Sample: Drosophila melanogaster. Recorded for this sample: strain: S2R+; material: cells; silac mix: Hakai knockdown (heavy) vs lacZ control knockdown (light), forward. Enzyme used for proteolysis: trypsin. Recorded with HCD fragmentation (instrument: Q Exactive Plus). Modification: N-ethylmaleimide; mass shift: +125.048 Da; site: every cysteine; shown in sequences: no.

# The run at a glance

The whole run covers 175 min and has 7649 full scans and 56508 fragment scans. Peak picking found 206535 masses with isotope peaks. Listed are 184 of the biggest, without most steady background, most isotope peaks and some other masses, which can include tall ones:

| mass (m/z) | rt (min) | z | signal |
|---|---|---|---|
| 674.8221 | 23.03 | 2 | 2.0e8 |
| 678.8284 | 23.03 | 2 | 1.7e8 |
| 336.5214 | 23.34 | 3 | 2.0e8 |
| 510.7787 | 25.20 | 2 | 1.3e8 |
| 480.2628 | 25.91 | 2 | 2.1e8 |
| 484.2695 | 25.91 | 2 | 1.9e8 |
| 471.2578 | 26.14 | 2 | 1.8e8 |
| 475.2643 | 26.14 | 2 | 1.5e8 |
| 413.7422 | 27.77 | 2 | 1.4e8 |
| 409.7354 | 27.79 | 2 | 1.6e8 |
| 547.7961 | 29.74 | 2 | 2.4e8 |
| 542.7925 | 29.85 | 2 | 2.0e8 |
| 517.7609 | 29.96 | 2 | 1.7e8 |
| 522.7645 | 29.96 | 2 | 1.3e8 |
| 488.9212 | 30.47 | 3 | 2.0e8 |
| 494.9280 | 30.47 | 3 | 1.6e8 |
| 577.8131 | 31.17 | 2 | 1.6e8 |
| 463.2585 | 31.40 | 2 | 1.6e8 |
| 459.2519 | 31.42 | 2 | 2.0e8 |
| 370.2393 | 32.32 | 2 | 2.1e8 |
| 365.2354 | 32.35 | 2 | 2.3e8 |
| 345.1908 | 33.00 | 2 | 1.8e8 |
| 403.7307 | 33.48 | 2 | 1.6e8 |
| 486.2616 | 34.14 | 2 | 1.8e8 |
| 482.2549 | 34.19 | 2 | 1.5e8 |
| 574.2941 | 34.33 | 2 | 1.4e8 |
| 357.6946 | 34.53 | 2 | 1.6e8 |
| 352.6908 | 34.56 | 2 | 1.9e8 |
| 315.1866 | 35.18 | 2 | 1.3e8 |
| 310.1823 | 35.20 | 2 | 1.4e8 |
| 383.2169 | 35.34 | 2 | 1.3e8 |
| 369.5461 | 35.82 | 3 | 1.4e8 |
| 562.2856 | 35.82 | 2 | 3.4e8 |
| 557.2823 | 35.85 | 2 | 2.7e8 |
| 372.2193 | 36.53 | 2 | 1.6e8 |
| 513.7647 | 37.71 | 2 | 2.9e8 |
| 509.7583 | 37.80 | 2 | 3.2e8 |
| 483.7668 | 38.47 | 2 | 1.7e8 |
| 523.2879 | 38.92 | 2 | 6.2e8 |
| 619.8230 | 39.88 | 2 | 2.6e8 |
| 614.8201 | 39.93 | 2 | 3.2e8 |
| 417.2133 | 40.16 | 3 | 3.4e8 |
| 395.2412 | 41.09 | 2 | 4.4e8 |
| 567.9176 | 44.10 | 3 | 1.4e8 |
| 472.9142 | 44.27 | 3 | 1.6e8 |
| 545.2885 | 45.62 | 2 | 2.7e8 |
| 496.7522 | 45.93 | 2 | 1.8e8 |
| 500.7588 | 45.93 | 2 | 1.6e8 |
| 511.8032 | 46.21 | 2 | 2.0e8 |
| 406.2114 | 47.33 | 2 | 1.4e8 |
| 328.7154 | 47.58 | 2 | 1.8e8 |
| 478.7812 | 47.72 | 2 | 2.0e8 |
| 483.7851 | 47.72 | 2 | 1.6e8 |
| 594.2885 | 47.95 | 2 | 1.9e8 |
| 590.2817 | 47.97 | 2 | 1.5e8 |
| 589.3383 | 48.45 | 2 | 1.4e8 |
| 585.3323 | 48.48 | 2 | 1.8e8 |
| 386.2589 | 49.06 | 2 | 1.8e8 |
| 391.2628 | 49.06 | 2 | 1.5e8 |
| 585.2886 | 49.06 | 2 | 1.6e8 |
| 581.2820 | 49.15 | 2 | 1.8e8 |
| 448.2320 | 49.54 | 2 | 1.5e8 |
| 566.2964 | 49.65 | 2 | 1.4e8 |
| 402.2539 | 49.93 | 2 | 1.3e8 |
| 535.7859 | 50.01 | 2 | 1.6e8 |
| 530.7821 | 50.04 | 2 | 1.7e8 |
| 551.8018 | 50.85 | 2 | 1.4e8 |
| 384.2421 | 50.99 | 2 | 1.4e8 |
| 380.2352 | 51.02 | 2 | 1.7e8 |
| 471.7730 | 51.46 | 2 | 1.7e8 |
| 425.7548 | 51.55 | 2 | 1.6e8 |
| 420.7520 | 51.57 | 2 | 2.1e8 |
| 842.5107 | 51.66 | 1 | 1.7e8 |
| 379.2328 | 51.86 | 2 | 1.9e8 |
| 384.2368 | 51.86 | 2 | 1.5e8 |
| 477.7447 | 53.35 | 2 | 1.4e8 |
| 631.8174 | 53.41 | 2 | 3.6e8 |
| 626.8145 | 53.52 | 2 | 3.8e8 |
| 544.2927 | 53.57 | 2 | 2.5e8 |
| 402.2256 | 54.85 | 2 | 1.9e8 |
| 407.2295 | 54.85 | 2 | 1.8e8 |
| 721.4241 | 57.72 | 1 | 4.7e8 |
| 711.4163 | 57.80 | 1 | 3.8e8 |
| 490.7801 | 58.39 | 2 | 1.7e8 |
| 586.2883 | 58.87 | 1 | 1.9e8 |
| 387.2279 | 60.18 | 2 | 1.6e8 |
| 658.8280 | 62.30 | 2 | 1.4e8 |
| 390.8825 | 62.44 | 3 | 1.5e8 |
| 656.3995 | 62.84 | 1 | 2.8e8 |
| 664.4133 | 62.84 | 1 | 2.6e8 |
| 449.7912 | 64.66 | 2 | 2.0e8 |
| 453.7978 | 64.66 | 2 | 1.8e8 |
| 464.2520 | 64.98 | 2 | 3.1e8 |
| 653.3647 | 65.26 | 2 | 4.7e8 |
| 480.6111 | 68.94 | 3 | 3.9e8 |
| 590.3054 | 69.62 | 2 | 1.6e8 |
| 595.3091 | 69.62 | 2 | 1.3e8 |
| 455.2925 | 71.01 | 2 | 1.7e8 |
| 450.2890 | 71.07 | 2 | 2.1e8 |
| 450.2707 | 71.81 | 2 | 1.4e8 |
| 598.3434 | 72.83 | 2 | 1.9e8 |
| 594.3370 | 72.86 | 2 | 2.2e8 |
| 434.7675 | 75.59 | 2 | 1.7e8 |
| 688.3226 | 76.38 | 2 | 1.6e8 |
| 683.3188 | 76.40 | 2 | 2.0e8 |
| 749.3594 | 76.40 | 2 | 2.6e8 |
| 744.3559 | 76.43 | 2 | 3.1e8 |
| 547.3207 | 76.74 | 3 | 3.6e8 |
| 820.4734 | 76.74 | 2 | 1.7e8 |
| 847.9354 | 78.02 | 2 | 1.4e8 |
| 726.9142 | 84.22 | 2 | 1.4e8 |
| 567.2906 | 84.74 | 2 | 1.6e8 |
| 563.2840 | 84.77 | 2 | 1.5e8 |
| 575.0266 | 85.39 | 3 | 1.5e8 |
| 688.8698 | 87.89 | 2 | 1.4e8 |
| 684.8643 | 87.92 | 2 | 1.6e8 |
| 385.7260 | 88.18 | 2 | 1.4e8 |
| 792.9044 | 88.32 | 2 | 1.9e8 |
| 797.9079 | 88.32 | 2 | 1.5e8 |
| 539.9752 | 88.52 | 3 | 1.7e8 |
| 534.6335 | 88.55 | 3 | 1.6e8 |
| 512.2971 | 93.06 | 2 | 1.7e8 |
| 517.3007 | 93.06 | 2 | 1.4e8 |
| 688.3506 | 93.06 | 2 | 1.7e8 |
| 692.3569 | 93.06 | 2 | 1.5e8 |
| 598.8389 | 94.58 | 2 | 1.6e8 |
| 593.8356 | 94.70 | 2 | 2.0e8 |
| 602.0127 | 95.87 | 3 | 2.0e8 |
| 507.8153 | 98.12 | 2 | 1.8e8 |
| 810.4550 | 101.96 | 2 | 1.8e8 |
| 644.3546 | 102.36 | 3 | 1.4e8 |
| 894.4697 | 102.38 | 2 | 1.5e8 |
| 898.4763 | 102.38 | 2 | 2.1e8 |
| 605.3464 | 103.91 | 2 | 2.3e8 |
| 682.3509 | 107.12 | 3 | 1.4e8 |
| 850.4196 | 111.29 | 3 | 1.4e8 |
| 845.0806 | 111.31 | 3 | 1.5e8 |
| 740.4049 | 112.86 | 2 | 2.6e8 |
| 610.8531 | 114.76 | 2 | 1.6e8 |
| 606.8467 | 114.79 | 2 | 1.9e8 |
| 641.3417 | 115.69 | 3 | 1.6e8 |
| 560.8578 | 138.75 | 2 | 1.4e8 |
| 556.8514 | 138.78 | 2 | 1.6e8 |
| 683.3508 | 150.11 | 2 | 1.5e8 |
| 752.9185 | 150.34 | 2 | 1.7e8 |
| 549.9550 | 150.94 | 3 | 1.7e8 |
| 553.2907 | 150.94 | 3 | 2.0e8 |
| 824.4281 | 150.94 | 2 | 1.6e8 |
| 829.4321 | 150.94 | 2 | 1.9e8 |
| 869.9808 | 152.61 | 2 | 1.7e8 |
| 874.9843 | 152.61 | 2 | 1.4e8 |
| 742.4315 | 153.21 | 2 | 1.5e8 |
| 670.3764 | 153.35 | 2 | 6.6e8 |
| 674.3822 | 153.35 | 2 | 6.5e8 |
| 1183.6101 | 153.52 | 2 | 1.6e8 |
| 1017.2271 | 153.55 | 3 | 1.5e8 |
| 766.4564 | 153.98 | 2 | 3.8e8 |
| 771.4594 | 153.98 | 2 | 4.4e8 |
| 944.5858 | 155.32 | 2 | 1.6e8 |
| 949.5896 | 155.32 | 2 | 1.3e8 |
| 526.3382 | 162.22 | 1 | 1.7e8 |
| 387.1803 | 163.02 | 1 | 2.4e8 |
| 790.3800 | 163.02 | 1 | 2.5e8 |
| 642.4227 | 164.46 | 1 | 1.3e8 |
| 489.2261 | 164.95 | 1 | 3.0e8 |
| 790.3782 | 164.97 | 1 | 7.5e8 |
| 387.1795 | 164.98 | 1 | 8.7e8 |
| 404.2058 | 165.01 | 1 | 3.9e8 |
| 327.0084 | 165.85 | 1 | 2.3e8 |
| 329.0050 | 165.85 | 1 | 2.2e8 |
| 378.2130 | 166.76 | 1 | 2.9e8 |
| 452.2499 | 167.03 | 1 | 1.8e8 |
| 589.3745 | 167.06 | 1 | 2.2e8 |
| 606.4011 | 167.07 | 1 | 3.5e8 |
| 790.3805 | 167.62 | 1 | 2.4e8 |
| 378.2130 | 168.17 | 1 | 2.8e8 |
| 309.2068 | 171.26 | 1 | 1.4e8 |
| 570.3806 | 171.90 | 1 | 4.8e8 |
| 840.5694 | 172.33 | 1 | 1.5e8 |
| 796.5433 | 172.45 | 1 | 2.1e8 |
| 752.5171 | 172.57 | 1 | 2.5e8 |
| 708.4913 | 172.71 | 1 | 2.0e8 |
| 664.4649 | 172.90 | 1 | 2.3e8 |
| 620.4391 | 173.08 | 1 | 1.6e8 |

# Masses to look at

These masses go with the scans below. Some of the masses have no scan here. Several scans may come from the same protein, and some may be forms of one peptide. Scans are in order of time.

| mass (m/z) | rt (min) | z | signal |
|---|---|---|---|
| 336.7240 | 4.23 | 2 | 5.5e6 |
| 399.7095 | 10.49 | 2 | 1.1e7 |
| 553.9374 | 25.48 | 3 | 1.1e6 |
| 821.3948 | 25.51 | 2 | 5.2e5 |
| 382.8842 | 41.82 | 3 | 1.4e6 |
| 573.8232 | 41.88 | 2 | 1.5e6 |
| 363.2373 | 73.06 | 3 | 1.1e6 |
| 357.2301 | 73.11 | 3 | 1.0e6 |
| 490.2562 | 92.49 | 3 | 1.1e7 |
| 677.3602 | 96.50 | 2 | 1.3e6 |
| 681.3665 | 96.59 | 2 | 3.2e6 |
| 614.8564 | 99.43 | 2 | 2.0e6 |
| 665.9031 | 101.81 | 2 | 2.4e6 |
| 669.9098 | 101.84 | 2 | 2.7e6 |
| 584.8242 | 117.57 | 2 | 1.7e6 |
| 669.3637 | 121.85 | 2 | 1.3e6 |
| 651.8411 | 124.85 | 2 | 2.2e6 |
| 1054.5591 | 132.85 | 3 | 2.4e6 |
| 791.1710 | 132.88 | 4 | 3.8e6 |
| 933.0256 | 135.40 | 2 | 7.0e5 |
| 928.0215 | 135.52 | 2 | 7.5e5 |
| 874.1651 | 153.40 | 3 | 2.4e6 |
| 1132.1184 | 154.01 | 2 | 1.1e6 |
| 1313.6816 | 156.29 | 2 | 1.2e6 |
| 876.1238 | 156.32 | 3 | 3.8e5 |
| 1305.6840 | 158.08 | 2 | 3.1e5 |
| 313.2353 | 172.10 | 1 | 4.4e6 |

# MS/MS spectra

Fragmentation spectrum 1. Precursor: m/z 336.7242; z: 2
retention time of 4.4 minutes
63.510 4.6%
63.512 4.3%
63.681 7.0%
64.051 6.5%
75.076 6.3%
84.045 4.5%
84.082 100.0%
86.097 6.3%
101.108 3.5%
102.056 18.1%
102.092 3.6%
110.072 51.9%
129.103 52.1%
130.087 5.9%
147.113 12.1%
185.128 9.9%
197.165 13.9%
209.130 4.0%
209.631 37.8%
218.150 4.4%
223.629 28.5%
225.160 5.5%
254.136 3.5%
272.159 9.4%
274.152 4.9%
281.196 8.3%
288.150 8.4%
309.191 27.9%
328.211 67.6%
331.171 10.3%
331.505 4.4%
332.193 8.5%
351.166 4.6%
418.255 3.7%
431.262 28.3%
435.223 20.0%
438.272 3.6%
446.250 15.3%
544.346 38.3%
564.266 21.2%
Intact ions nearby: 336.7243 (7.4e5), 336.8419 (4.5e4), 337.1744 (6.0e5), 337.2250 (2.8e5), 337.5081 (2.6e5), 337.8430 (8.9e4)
Fragment matches: -
Match: none found

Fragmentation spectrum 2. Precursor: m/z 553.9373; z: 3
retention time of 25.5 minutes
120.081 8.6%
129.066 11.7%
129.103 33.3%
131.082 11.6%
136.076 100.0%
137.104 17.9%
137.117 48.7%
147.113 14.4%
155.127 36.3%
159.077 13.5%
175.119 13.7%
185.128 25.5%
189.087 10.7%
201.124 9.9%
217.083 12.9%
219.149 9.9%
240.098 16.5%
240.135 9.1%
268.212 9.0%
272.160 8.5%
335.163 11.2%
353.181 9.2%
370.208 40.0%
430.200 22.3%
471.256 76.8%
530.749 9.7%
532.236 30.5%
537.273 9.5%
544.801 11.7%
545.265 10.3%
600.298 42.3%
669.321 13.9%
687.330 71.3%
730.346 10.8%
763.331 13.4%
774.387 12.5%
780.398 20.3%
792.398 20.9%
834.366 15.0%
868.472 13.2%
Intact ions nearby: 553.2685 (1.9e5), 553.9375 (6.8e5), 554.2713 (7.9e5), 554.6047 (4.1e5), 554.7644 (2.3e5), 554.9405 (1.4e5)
Fragment matches:
136.076 imm(Y)
471.256 y4
687.330 y6
600.298 y5
370.208 y3
185.128 y1
792.398 b7-H2O
240.098 b2-H2O
669.321 y6-H2O
159.077 internal TG
217.083 internal ES
131.082 internal TG-CO
335.163 y6-H2O^2
189.087 internal ES-CO
353.181 b3-H2O
Match: EQLK[Label:13C(6)15N(2)]ESSYSETGQR[Label:13C(6)15N(4)]
Confidence: 90%
Protein: LD45266p (Dmel\CG1575, Q9W3K4)

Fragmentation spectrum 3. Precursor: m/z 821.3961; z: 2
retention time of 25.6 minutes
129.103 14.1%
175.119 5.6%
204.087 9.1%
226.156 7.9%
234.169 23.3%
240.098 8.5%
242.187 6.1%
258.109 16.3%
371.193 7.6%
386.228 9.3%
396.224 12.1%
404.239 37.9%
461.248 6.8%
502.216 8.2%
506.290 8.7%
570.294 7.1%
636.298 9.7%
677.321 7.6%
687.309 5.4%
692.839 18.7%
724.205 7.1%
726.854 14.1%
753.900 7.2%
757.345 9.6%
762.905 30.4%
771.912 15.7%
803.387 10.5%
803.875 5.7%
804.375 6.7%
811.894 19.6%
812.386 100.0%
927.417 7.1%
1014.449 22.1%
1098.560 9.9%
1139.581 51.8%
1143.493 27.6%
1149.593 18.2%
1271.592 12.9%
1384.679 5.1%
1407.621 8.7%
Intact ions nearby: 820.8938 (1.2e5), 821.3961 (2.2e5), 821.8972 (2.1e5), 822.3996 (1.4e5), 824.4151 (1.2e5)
Fragment matches:
812.386 parent-H2O^2
1143.493 y10
1014.449 y9
692.839 y12^2
258.109 b2
1271.592 y11
636.298 y11^2
240.098 b2-H2O
677.321 y6
371.193 b3
927.417 y8
461.248 y4
242.187 internal LK
175.119 y1
1384.679 y12
Match: EQLKESSYSETGQR
Confidence: 90%
Protein: LD45266p (Dmel\CG1575, Q9W3K4)

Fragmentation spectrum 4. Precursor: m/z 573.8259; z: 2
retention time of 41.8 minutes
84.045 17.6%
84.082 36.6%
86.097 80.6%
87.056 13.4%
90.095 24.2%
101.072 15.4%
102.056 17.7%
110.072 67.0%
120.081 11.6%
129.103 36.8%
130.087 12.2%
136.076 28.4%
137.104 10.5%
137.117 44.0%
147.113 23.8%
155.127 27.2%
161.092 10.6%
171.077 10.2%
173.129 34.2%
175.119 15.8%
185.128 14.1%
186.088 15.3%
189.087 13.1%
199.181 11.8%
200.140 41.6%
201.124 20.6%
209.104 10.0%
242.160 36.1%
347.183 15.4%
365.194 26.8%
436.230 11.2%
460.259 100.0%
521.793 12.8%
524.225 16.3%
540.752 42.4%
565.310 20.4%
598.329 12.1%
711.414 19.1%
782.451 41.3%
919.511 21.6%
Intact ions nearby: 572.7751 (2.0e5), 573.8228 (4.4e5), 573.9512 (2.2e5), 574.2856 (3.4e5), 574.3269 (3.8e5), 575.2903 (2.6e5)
Fragment matches:
460.259 y8^2
86.097 imm(L/I)
110.072 imm(H)
137.117 y1-H2O
200.140 a2
782.451 y7
242.160 y2
155.127 y1
365.194 b3
919.511 y8
565.310 parent-NH3^2
711.414 y6
102.056 imm(E)
84.045 imm(E-H2O)
347.183 b3-H2O
185.128 internal AI
87.056 a1
598.329 y5
436.230 b4
209.104 internal HA
Match: NLHAILNESK[Label:13C(6)15N(2)]
Confidence: 99%
Protein: LD45266p (Dmel\CG1575, Q9W3K4)

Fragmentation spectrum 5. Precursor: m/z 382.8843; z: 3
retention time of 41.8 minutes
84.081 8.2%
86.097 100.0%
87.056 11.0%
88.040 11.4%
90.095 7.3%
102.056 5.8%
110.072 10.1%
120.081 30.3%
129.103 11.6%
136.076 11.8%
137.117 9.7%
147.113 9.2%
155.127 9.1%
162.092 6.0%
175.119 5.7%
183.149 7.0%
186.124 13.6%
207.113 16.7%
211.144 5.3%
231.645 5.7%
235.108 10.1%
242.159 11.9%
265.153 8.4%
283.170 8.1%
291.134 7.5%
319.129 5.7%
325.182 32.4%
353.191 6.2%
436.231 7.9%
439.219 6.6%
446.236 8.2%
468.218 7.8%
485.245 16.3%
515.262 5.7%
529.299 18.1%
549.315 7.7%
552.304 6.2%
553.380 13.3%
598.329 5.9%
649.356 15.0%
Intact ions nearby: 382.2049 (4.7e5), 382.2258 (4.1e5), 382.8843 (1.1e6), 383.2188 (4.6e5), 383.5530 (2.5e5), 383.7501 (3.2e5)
The same neutral mass as scan 4, at another charge and at about the same time. The peaks in common include that scan's b4, y1, y2 and y5.
Fragment matches:
86.097 imm(L/I)
485.245 y4
242.159 y2
87.056 a1
110.072 imm(H)
137.117 y1-H2O
155.127 y1
436.231 b4
468.218 y4-NH3
549.315 b5
353.191 y3-H2O
598.329 y5
102.056 imm(E)
Match: NLHAILNESK[Label:13C(6)15N(2)]
Confidence: 99%
Protein: LD45266p (Dmel\CG1575, Q9W3K4)

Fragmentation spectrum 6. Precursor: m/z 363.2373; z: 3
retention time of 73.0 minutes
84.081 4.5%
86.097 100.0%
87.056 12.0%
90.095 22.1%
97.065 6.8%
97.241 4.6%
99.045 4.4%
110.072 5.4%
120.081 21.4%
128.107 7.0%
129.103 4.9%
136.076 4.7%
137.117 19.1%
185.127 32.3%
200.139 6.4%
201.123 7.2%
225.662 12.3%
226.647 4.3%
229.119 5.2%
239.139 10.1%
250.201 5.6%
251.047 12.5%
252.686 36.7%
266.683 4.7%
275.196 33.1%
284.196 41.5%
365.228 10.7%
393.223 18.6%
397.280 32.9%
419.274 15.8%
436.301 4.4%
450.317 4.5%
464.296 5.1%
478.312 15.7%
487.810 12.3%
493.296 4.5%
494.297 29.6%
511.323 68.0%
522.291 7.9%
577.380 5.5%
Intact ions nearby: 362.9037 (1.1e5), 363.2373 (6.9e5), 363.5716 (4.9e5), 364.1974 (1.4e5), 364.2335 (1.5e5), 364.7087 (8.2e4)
Fragment matches:
86.097 imm(L/I)
511.323 y4
284.196 y2
397.280 y3
185.127 y1
494.297 y4-NH3
478.312 b4
487.810 y8^2
87.056 imm(N)
365.228 b3
201.123 internal DL-CO
250.201 b2
577.380 b5
229.119 internal DL
464.296 internal K[Label:13C(6)15N(2)]DLV
450.317 a4
Match: LK[Label:13C(6)15N(2)]DLVNLVR[Label:13C(6)15N(4)]
Confidence: 99%
Protein: polynucleotide adenylyltransferase (NEST:bs36c04, A0A4P7VA97)

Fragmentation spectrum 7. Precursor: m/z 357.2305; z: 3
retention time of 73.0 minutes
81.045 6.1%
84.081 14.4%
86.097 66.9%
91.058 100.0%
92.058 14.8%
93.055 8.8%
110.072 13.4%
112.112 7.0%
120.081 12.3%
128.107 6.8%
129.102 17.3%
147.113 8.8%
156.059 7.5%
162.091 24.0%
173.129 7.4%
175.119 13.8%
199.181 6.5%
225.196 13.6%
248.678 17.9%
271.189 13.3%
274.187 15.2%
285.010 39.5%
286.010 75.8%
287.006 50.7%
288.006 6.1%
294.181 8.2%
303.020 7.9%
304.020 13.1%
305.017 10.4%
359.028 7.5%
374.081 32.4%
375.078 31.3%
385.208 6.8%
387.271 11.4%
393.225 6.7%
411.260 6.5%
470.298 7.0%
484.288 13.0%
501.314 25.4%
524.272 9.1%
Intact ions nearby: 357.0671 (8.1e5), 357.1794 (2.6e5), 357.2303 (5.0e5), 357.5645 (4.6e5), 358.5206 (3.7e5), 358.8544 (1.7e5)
Fragment matches:
86.097 imm(L/I)
501.314 y4
274.187 y2
84.081 imm(K-NH3)
175.119 y1
484.288 y4-NH3
387.271 y3
470.298 b4
Match: LKDLVNLVR
Confidence: 99%
Protein: polynucleotide adenylyltransferase (NEST:bs36c04, A0A4P7VA97)

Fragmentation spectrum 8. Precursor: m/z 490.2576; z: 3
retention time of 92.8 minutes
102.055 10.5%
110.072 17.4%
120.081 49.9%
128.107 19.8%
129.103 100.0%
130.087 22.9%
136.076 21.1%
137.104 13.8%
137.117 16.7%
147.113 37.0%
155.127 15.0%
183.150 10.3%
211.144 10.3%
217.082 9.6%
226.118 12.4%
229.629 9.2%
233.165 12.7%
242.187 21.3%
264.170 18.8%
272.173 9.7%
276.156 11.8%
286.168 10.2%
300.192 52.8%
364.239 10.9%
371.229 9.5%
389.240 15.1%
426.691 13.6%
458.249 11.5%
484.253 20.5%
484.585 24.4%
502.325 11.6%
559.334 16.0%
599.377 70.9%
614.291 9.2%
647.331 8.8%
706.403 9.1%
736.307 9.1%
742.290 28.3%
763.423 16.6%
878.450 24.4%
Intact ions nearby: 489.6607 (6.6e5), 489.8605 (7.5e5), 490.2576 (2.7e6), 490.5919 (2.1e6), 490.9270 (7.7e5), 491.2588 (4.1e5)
Fragment matches: -
Match: none found

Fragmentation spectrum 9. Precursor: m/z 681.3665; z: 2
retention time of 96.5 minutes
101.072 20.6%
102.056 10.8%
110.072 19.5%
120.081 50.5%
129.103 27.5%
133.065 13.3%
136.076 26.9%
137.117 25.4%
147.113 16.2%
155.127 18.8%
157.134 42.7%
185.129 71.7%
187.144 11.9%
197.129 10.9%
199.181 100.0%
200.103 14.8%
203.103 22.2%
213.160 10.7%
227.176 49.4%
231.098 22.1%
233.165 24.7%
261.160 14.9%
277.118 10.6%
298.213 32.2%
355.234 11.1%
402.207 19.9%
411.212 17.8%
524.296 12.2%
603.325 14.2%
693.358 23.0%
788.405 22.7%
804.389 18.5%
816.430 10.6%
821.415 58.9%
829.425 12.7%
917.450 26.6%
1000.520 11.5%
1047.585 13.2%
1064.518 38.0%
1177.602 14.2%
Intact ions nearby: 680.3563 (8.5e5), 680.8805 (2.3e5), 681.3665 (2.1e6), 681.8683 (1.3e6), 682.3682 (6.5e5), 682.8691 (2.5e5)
Fragment matches:
185.129 b2
120.081 imm(F)
157.134 a2
1064.518 y9
298.213 b3
917.450 y8
137.117 y1-H2O
788.405 y7
155.127 y1
1177.602 y10
603.325 y5
1000.520 y9-CH4SO
102.056 imm(E)
Match: ALLFENATSLM[Oxidation]K[Label:13C(6)15N(2)]
Confidence: 99%
Protein: LD45266p (Dmel\CG1575, Q9W3K4)

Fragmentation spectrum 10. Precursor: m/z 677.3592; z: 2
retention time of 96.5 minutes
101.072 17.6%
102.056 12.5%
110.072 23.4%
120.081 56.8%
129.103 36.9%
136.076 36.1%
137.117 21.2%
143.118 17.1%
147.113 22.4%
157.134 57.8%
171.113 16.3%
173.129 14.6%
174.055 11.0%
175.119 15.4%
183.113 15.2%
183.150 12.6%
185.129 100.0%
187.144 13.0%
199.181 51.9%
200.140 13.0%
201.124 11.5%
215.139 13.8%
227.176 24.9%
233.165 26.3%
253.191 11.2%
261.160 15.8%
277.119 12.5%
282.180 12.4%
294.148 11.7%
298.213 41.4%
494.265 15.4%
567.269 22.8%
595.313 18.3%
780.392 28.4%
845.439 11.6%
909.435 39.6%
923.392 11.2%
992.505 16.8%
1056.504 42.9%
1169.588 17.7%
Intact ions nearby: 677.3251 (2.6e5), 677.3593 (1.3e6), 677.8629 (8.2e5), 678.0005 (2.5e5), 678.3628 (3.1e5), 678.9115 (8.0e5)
Relative to scan 9, the neutral mass is about 8.01 Da lighter. Shared peaks include that scan's b2 and b3. Shifted by that mass: that scan's y1 to 147.113, y5 to 595.313, y7 to 780.392, y8 to 909.435, y9 to 1056.504.
Fragment matches:
185.129 b2
157.134 a2
120.081 imm(F)
199.181 internal LL-CO
1056.504 y9
298.213 b3
909.435 y8
129.103 y1-H2O
780.392 y7
233.165 internal LF-CO
227.176 internal LL
147.113 y1
595.313 y5
1169.588 y10
992.505 y9-CH4SO
261.160 internal LF
494.265 y4
183.113 internal SL-H2O
173.129 internal SL-CO
102.056 imm(E)
277.119 y2-NH3
294.148 y2
845.439 y8-CH4SO
201.124 internal SL
Match: ALLFENATSLM[Oxidation]K
Confidence: 99%
Protein: LD45266p (Dmel\CG1575, Q9W3K4)

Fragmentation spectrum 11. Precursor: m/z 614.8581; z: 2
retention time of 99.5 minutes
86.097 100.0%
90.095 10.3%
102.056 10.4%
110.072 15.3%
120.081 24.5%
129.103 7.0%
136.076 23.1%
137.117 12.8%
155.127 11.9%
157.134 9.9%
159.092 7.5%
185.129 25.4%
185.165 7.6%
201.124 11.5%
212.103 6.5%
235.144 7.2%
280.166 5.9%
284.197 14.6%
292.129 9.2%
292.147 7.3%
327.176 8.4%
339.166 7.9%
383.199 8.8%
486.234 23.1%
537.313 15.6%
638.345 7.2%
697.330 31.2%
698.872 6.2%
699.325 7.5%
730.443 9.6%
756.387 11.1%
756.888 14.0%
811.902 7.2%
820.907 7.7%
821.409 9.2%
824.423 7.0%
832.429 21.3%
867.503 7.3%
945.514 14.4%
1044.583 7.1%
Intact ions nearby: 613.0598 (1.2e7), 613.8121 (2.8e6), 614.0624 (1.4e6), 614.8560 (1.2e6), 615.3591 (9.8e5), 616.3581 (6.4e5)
Fragment matches:
86.097 imm(L/I)
185.129 b2
120.081 imm(F)
832.429 y7
284.197 b3
945.514 y8
137.117 y1-H2O
155.127 y1
201.124 internal LS
102.056 imm(E)
157.134 a2
1044.583 y9
Match: LAVLSFEQVSK[Label:13C(6)15N(2)]
Confidence: 70%
Protein: polynucleotide adenylyltransferase (NEST:bs36c04, A0A4P7VA97), if the peptide is right

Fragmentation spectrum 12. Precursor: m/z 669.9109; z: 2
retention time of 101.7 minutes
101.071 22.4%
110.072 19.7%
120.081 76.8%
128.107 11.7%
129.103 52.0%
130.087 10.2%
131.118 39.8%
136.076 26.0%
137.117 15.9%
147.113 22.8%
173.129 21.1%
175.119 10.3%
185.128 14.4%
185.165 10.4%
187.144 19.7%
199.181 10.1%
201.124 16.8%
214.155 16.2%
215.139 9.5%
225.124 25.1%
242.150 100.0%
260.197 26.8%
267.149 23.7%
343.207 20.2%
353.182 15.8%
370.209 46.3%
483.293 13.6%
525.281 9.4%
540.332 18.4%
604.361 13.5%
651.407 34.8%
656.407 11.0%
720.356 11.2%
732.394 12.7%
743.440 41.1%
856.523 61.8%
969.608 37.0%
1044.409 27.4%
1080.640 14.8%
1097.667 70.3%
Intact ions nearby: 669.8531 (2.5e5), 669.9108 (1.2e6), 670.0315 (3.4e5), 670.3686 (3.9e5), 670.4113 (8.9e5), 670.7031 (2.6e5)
Fragment matches:
242.150 b2
1097.667 b10
856.523 y8
370.209 b3
743.440 y7
969.608 y9
225.124 b2-NH3
101.071 imm(Q)
173.129 internal LS-CO
343.207 y3
187.144 internal TL-CO
540.332 y10-H2O^2
201.124 internal LS
214.155 a2
137.117 y1-H2O
353.182 b3-NH3
1080.640 b10-NH3
483.293 b4
604.361 y11-H2O^2
656.407 y6
215.139 internal TL
Match: LQQILSTLVTSK[Label:13C(6)15N(2)]
Confidence: 99%
Protein: LD45266p (Dmel\CG1575, Q9W3K4)

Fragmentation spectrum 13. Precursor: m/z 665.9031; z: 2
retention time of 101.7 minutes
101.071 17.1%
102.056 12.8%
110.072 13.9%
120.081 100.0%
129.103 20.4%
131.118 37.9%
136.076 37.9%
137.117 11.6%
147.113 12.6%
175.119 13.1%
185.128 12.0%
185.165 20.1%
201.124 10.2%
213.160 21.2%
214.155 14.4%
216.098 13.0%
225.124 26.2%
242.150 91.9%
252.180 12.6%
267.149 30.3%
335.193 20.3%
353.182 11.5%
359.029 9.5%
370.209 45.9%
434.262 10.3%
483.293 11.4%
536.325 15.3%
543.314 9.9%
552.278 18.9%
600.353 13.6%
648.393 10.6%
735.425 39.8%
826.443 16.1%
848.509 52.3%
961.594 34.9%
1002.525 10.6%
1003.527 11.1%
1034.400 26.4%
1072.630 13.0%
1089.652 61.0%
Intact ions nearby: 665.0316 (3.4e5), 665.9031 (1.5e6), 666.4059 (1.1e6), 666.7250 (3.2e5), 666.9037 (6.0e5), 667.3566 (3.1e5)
Relative to scan 12, the neutral mass is about 8.02 Da lighter. Recurring here: that scan's b2, b3 and b4. Moved by the same mass: scan 12's y3 to 335.193, y6 to 648.393, y7 to 735.425, y8 to 848.509, y9 to 961.594.
Fragment matches:
242.150 b2
1089.652 y10
848.509 y8
370.209 b3
735.425 y7
961.594 y9
225.124 b2-NH3
213.160 internal LV
129.103 y1-H2O
335.193 y3
185.165 internal LV-CO
101.071 imm(Q)
536.325 y10-H2O^2
214.155 a2
600.353 y11-H2O^2
1072.630 y10-NH3
147.113 y1
353.182 b3-NH3
483.293 b4
648.393 y6
434.262 y4
201.124 internal LS
Match: LQQILSTLVTSK
Confidence: 99%
Protein: LD45266p (Dmel\CG1575, Q9W3K4)

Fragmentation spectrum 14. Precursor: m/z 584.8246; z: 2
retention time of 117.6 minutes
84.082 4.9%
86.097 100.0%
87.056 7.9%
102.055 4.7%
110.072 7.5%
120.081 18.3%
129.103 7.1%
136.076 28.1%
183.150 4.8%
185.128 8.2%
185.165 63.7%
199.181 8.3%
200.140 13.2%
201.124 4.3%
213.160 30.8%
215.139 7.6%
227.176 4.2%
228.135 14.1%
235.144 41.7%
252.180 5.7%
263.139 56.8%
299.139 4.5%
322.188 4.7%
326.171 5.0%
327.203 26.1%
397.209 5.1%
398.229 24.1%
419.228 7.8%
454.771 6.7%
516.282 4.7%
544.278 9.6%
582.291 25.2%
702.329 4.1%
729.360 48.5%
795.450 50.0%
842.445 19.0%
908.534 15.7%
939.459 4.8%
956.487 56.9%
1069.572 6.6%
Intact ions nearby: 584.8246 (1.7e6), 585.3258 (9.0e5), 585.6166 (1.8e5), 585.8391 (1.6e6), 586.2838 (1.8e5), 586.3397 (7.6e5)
Fragment matches:
86.097 imm(L/I)
185.165 a2
956.487 y7
729.360 y5
213.160 b2
136.076 imm(Y)
327.203 b3
582.291 y4
842.445 y6
120.081 imm(F)
228.135 internal LN
200.140 internal LN-CO
185.128 y1
87.056 imm(N)
419.228 y3
1069.572 y8
939.459 y7-NH3
Match: VLNLFYYAR[Label:13C(6)15N(4)]
Confidence: 99%
Protein: LD45266p (Dmel\CG1575, Q9W3K4)

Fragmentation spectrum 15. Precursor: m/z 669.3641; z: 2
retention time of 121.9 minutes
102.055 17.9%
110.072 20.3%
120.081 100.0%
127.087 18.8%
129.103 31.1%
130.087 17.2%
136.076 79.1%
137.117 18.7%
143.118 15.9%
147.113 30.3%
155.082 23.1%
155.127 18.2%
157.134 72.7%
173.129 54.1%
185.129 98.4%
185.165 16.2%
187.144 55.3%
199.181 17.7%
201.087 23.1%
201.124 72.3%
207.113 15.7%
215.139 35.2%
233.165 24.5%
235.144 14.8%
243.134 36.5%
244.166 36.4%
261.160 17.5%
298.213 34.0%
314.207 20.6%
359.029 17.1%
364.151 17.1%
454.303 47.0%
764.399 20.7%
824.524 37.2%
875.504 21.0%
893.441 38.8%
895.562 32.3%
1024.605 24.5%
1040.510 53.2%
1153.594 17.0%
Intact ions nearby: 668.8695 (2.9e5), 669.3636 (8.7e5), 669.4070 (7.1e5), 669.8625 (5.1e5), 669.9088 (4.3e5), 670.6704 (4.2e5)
Compared with scan 10, this peptide measures about 15.99 Da lighter. The peaks in common include scan 10's b2, b3 and y1. Shifted by that mass: scan 10's y7 to 764.399, y8 to 893.441, y9 to 1040.510, y10 to 1153.594.
Fragment matches:
120.081 imm(F)
185.129 b2
157.134 a2
1040.510 y9
893.441 y8
298.213 b3
129.103 y1-H2O
147.113 y1
764.399 y7
102.055 imm(E)
130.087 y1-NH3
1153.594 y10
Match: ALLFENATSLMK
Confidence: 90%
Protein: LD45266p (Dmel\CG1575, Q9W3K4)
Another precursor seems to contribute: SLLEAGTIVPLPK (2+, m/z 669.41): b2 201.124, y2 244.166, b3 314.207, y4 454.303, y8 824.524, y9 895.562, y10 1024.605

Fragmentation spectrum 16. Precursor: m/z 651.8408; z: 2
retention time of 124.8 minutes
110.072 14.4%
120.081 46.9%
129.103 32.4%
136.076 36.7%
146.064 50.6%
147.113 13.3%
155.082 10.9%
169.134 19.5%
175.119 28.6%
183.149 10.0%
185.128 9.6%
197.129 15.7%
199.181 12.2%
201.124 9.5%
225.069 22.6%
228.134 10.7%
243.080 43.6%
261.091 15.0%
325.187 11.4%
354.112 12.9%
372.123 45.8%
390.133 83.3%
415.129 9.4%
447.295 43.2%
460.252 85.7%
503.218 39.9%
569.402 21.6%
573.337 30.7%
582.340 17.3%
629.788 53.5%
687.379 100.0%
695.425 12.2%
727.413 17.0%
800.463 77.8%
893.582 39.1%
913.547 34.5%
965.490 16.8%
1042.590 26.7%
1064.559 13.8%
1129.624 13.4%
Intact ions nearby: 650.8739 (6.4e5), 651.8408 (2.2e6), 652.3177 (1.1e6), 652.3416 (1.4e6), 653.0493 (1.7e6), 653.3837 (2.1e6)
Fragment matches: -
Match: none found

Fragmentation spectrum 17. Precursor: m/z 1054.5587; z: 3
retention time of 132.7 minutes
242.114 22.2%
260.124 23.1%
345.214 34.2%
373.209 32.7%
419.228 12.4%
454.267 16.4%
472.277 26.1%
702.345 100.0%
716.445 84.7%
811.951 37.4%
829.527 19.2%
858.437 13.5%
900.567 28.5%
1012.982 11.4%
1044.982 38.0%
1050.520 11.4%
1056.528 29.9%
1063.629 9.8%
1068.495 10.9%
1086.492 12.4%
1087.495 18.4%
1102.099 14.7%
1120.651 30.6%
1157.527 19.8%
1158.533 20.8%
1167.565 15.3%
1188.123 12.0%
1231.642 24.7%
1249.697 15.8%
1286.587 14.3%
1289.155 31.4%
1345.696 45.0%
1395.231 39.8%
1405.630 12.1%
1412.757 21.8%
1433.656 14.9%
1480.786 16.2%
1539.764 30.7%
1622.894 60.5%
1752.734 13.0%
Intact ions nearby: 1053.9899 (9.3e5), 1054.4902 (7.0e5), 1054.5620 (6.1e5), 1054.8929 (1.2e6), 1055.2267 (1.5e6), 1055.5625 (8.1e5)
Fragment matches:
716.445 y6
1622.894 y14
1345.696 y25^2
1395.231 y26^2
811.951 y14^2
345.214 a4
373.209 b4
1289.155 y24^2
1539.764 b16
1120.651 y10
900.567 y8
472.277 b5
1231.642 y23^2
260.124 b3
242.114 b3-H2O
1412.757 y12
829.527 y7
454.267 b5-H2O
1249.697 y11
1102.099 y20^2
1188.123 y22^2
1063.629 y9
Match: TTGIVLDSGDGVSHTVPIYEGYALPHAILR[Label:13C(6)15N(4)]
Confidence: 99%
Protein: Actin-5C (Act5C, P10987) (or a close relative)

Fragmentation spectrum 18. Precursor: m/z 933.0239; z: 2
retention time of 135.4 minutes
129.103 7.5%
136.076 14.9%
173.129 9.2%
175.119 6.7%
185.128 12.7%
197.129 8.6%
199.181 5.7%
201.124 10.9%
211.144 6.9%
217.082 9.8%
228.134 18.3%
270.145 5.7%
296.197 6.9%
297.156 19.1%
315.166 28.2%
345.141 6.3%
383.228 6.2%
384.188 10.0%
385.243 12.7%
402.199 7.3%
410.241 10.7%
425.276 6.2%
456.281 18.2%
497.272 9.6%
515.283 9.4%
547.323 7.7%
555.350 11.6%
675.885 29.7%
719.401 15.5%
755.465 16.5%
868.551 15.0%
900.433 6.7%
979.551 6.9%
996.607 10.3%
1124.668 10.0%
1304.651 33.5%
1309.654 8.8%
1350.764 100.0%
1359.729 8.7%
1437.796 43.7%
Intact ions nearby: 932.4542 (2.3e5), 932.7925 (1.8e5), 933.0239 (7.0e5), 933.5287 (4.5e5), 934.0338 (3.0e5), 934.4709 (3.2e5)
Fragment matches:
1350.764 y12
1437.796 y13
675.885 y12^2
315.166 b3
297.156 b3-H2O
228.134 b2
456.281 y4
755.465 y7
719.401 y13^2
868.551 y8
185.128 y1
385.243 y3
555.350 y5
201.124 internal SL
410.241 b4-H2O
996.607 y9
1124.668 y10
497.272 b5-H2O
515.283 b5
173.129 internal SL-CO
402.199 internal NSLS
Match: LNSLSPEQQLSLVASLR[Label:13C(6)15N(4)]
Confidence: 99%
Protein: LD45266p (Dmel\CG1575, Q9W3K4)

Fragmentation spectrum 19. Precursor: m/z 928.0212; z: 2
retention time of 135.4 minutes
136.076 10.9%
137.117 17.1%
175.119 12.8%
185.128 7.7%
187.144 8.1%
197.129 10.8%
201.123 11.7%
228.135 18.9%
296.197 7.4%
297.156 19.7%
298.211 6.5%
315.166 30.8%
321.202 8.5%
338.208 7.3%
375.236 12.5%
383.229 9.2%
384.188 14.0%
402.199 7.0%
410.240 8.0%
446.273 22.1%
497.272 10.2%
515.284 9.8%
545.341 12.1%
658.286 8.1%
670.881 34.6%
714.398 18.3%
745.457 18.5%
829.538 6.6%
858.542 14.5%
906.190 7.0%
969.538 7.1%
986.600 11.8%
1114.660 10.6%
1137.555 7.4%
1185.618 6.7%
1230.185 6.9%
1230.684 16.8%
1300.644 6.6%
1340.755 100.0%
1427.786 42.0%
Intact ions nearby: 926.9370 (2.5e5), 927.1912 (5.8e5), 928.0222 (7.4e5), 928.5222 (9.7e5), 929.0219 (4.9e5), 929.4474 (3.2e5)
Relative to scan 18, this peptide measures about 10.01 Da lighter. Shared peaks include that scan's b2, b3 and b5. Moved by the same mass: that scan's y1 to 175.119, y3 to 375.236, y4 to 446.273, y5 to 545.341, y7 to 745.457.
Fragment matches:
1340.755 y12
1427.786 y13
670.881 y12^2
315.166 b3
446.273 y4
297.156 b3-H2O
228.135 b2
745.457 y7
714.398 y13^2
858.542 y8
175.119 y1
375.236 y3
545.341 y5
986.600 y9
201.123 internal SL
1114.660 y10
497.272 b5-H2O
515.284 b5
410.240 b4-H2O
402.199 internal NSLS
Match: LNSLSPEQQLSLVASLR
Confidence: 99%
Protein: LD45266p (Dmel\CG1575, Q9W3K4)

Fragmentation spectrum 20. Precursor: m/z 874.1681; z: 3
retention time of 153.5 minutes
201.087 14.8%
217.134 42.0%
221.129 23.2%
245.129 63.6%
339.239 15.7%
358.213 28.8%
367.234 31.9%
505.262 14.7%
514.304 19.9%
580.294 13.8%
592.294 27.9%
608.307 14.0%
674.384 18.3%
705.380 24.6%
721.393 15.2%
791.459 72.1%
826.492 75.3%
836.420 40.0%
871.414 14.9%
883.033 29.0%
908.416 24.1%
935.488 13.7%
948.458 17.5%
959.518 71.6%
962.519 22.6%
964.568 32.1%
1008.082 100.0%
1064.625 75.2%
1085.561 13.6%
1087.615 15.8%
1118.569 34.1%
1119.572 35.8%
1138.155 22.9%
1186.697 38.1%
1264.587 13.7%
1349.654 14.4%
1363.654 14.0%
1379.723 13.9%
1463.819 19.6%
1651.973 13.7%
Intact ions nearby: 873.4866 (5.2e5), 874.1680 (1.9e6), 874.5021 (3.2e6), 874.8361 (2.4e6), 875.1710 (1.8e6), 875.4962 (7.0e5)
Fragment matches:
1008.082 y18^2
826.492 y15^2
1064.625 y19^2
791.459 y21^3
959.518 y9
245.129 internal PF
217.134 internal PF-CO
1186.697 y21^2
964.568 y17^2
883.033 y16^2
358.213 internal PFL
221.129 a2
1138.155 y20^2
1087.615 y10
339.239 internal LKP
721.393 internal PFLSYL
608.307 internal PFLSY
1651.973 y15
Match: FTPFLSYLPQLLLKPTVGESTLR
Confidence: 90%
Protein: LD45266p (Dmel\CG1575, Q9W3K4)

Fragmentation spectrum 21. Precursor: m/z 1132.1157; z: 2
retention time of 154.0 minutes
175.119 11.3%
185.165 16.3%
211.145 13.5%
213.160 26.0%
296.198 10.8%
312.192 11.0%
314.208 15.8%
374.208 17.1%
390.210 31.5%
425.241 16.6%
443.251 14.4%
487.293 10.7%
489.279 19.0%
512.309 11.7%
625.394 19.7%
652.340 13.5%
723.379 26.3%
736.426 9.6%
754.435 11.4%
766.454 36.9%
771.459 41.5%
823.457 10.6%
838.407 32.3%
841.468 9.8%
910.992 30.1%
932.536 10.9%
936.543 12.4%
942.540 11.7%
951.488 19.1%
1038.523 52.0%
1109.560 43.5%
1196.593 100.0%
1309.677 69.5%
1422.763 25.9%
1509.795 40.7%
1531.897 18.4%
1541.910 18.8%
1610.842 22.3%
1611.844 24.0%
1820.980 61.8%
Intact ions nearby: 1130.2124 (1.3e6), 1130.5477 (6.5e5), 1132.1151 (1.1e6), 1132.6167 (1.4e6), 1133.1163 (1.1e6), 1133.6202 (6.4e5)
Fragment matches:
1196.593 y11
1309.677 y12
1820.980 y17
1038.523 y9
1109.560 y10
1509.795 y14
838.407 y7
390.210 y3
910.992 y17^2
723.379 y6
213.160 b2
1422.763 y13
1611.844 y15 M+1
1610.842 y15
625.394 internal PLTSLL
951.488 y8
489.279 y4
425.241 b4-H2O
185.165 a2
314.208 b3
443.251 b4
211.145 internal PL
652.340 y5
936.543 b9-H2O
512.309 internal PLTSL
754.435 b7
175.119 y1
312.192 internal PLT
296.198 b3-H2O
823.457 b8-H2O
841.468 b8
736.426 b7-H2O
Match: IVTEPLTSLLSASIDAYVSQR
Confidence: 99%
Protein: LD45266p (Dmel\CG1575, Q9W3K4)

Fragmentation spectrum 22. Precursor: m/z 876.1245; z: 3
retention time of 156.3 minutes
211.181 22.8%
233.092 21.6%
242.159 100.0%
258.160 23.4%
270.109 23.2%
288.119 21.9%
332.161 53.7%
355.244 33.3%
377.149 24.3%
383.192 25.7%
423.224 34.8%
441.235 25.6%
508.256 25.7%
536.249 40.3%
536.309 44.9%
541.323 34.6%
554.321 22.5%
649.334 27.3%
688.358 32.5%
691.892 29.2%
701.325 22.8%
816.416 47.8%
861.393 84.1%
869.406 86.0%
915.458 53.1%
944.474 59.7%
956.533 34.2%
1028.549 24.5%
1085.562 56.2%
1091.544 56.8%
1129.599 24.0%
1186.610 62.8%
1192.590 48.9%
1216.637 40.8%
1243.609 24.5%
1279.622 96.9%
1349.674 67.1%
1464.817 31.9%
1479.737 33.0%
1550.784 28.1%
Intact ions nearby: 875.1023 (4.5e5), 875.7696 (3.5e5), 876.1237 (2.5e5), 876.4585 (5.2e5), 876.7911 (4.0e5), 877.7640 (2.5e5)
Fragment matches:
242.159 y2
1279.622 y10
944.474 y7
1091.544 y8
332.161 b3-H2O
1192.590 y9
816.416 y6
1216.637 b12-H2O
536.249 b4
541.323 y4
355.244 y3
1479.737 y12
688.358 y5
1550.784 y13
649.334 b5
508.256 a4
1129.599 b11-H2O
233.092 b2-H2O
Match: YSVWIGGSILASLSTFQQM[Oxidation]WISK[Label:13C(6)15N(2)]
Confidence: 98%
Protein: Actin-5C (Act5C, P10987) (or a close relative)

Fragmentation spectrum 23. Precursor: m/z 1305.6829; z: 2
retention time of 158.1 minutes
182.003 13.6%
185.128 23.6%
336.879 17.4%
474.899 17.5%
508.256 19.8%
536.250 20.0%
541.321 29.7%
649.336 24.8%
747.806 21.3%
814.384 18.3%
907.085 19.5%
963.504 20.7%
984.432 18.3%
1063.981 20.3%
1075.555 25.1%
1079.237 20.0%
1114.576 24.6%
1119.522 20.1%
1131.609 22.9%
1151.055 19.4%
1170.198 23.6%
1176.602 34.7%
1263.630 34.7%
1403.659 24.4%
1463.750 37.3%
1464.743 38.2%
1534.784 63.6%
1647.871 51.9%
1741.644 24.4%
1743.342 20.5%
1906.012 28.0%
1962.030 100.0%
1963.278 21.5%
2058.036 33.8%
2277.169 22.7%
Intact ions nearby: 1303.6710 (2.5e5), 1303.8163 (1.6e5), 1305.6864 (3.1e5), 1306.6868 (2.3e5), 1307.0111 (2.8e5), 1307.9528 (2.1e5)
Compared with scan 22, this peptide measures about 16.00 Da lighter. Shared peaks include that scan's b4, b5 and y4. Shifted by that mass: that scan's y8 to 1075.555, y9 to 1176.602, y10 to 1263.630, y12 to 1463.750, y13 to 1534.784.
Fragment matches:
1962.030 y18
1534.784 y13
1647.871 y14
1464.743 y12 M+1
1463.750 y12
1263.630 y10
1176.602 y9
541.321 y4
1075.555 y8
649.336 b5
185.128 internal LA
963.504 b9
536.250 b4
508.256 a4
Match: YSVWIGGSILASLSTFQQMWISK[Label:13C(6)15N(2)]
Confidence: 90%
Protein: Actin-5C (Act5C, P10987) (or a close relative)

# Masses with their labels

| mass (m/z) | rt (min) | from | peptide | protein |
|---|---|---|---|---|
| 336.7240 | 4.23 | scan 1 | unassigned | - |
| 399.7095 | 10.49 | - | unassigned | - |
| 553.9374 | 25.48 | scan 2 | EQLK[Label:13C(6)15N(2)]ESSYSETGQR[Label:13C(6)15N(4)] | LD45266p (Q9W3K4) |
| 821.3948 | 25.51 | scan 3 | EQLKESSYSETGQR | LD45266p (Q9W3K4) |
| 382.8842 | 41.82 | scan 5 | NLHAILNESK[Label:13C(6)15N(2)] | LD45266p (Q9W3K4) |
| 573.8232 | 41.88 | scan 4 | NLHAILNESK[Label:13C(6)15N(2)] | LD45266p (Q9W3K4) |
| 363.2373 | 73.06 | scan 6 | LK[Label:13C(6)15N(2)]DLVNLVR[Label:13C(6)15N(4)] | NEST:bs36c04 |
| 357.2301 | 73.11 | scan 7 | LKDLVNLVR | NEST:bs36c04 |
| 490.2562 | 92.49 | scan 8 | unassigned | - |
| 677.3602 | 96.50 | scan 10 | ALLFENATSLM[Oxidation]K | LD45266p (Q9W3K4) |
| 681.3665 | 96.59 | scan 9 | ALLFENATSLM[Oxidation]K[Label:13C(6)15N(2)] | LD45266p (Q9W3K4) |
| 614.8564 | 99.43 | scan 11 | LAVLSFEQVSK[Label:13C(6)15N(2)] (uncertain) | NEST:bs36c04, if the peptide is right |
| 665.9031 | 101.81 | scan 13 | LQQILSTLVTSK | LD45266p (Q9W3K4) |
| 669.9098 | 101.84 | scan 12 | LQQILSTLVTSK[Label:13C(6)15N(2)] | LD45266p (Q9W3K4) |
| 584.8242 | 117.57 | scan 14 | VLNLFYYAR[Label:13C(6)15N(4)] | LD45266p (Q9W3K4) |
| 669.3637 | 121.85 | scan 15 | ALLFENATSLMK | LD45266p (Q9W3K4) |
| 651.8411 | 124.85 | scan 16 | unassigned | - |
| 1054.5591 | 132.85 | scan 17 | TTGIVLDSGDGVSHTVPIYEGYALPHAILR[Label:13C(6)15N(4)] | Act5C (or a close relative) |
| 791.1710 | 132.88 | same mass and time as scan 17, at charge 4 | TTGIVLDSGDGVSHTVPIYEGYALPHAILR[Label:13C(6)15N(4)] | Act5C (or a close relative) |
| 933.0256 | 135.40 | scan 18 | LNSLSPEQQLSLVASLR[Label:13C(6)15N(4)] | LD45266p (Q9W3K4) |
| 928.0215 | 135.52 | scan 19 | LNSLSPEQQLSLVASLR | LD45266p (Q9W3K4) |
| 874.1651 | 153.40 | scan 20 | FTPFLSYLPQLLLKPTVGESTLR | LD45266p (Q9W3K4) |
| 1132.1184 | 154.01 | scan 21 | IVTEPLTSLLSASIDAYVSQR | LD45266p (Q9W3K4) |
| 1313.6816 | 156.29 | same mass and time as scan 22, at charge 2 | YSVWIGGSILASLSTFQQM[Oxidation]WISK[Label:13C(6)15N(2)] | Act5C (or a close relative) |
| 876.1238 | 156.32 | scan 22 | YSVWIGGSILASLSTFQQM[Oxidation]WISK[Label:13C(6)15N(2)] | Act5C (or a close relative) |
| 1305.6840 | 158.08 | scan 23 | YSVWIGGSILASLSTFQQMWISK[Label:13C(6)15N(2)] | Act5C (or a close relative) |
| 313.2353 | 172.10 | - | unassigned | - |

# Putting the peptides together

- Scans 2, 3, 4, 5, 9, 10, 12, 13, 14, 15, 18, 19, 20 and 21: 8 peptides of LD45266p (Dmel\CG1575, Q9W3K4). These scans cover residues 43-56, 230-241, 273-282, 440-489, 523-545 and 594-602 of its 637 residues.
- Scans 17, 22 and 23: 2 peptides of Actin-5C (Act5C, P10987). These scans cover residues 149-178 and 338-360 of its 376 residues. Each could also come from a close relative.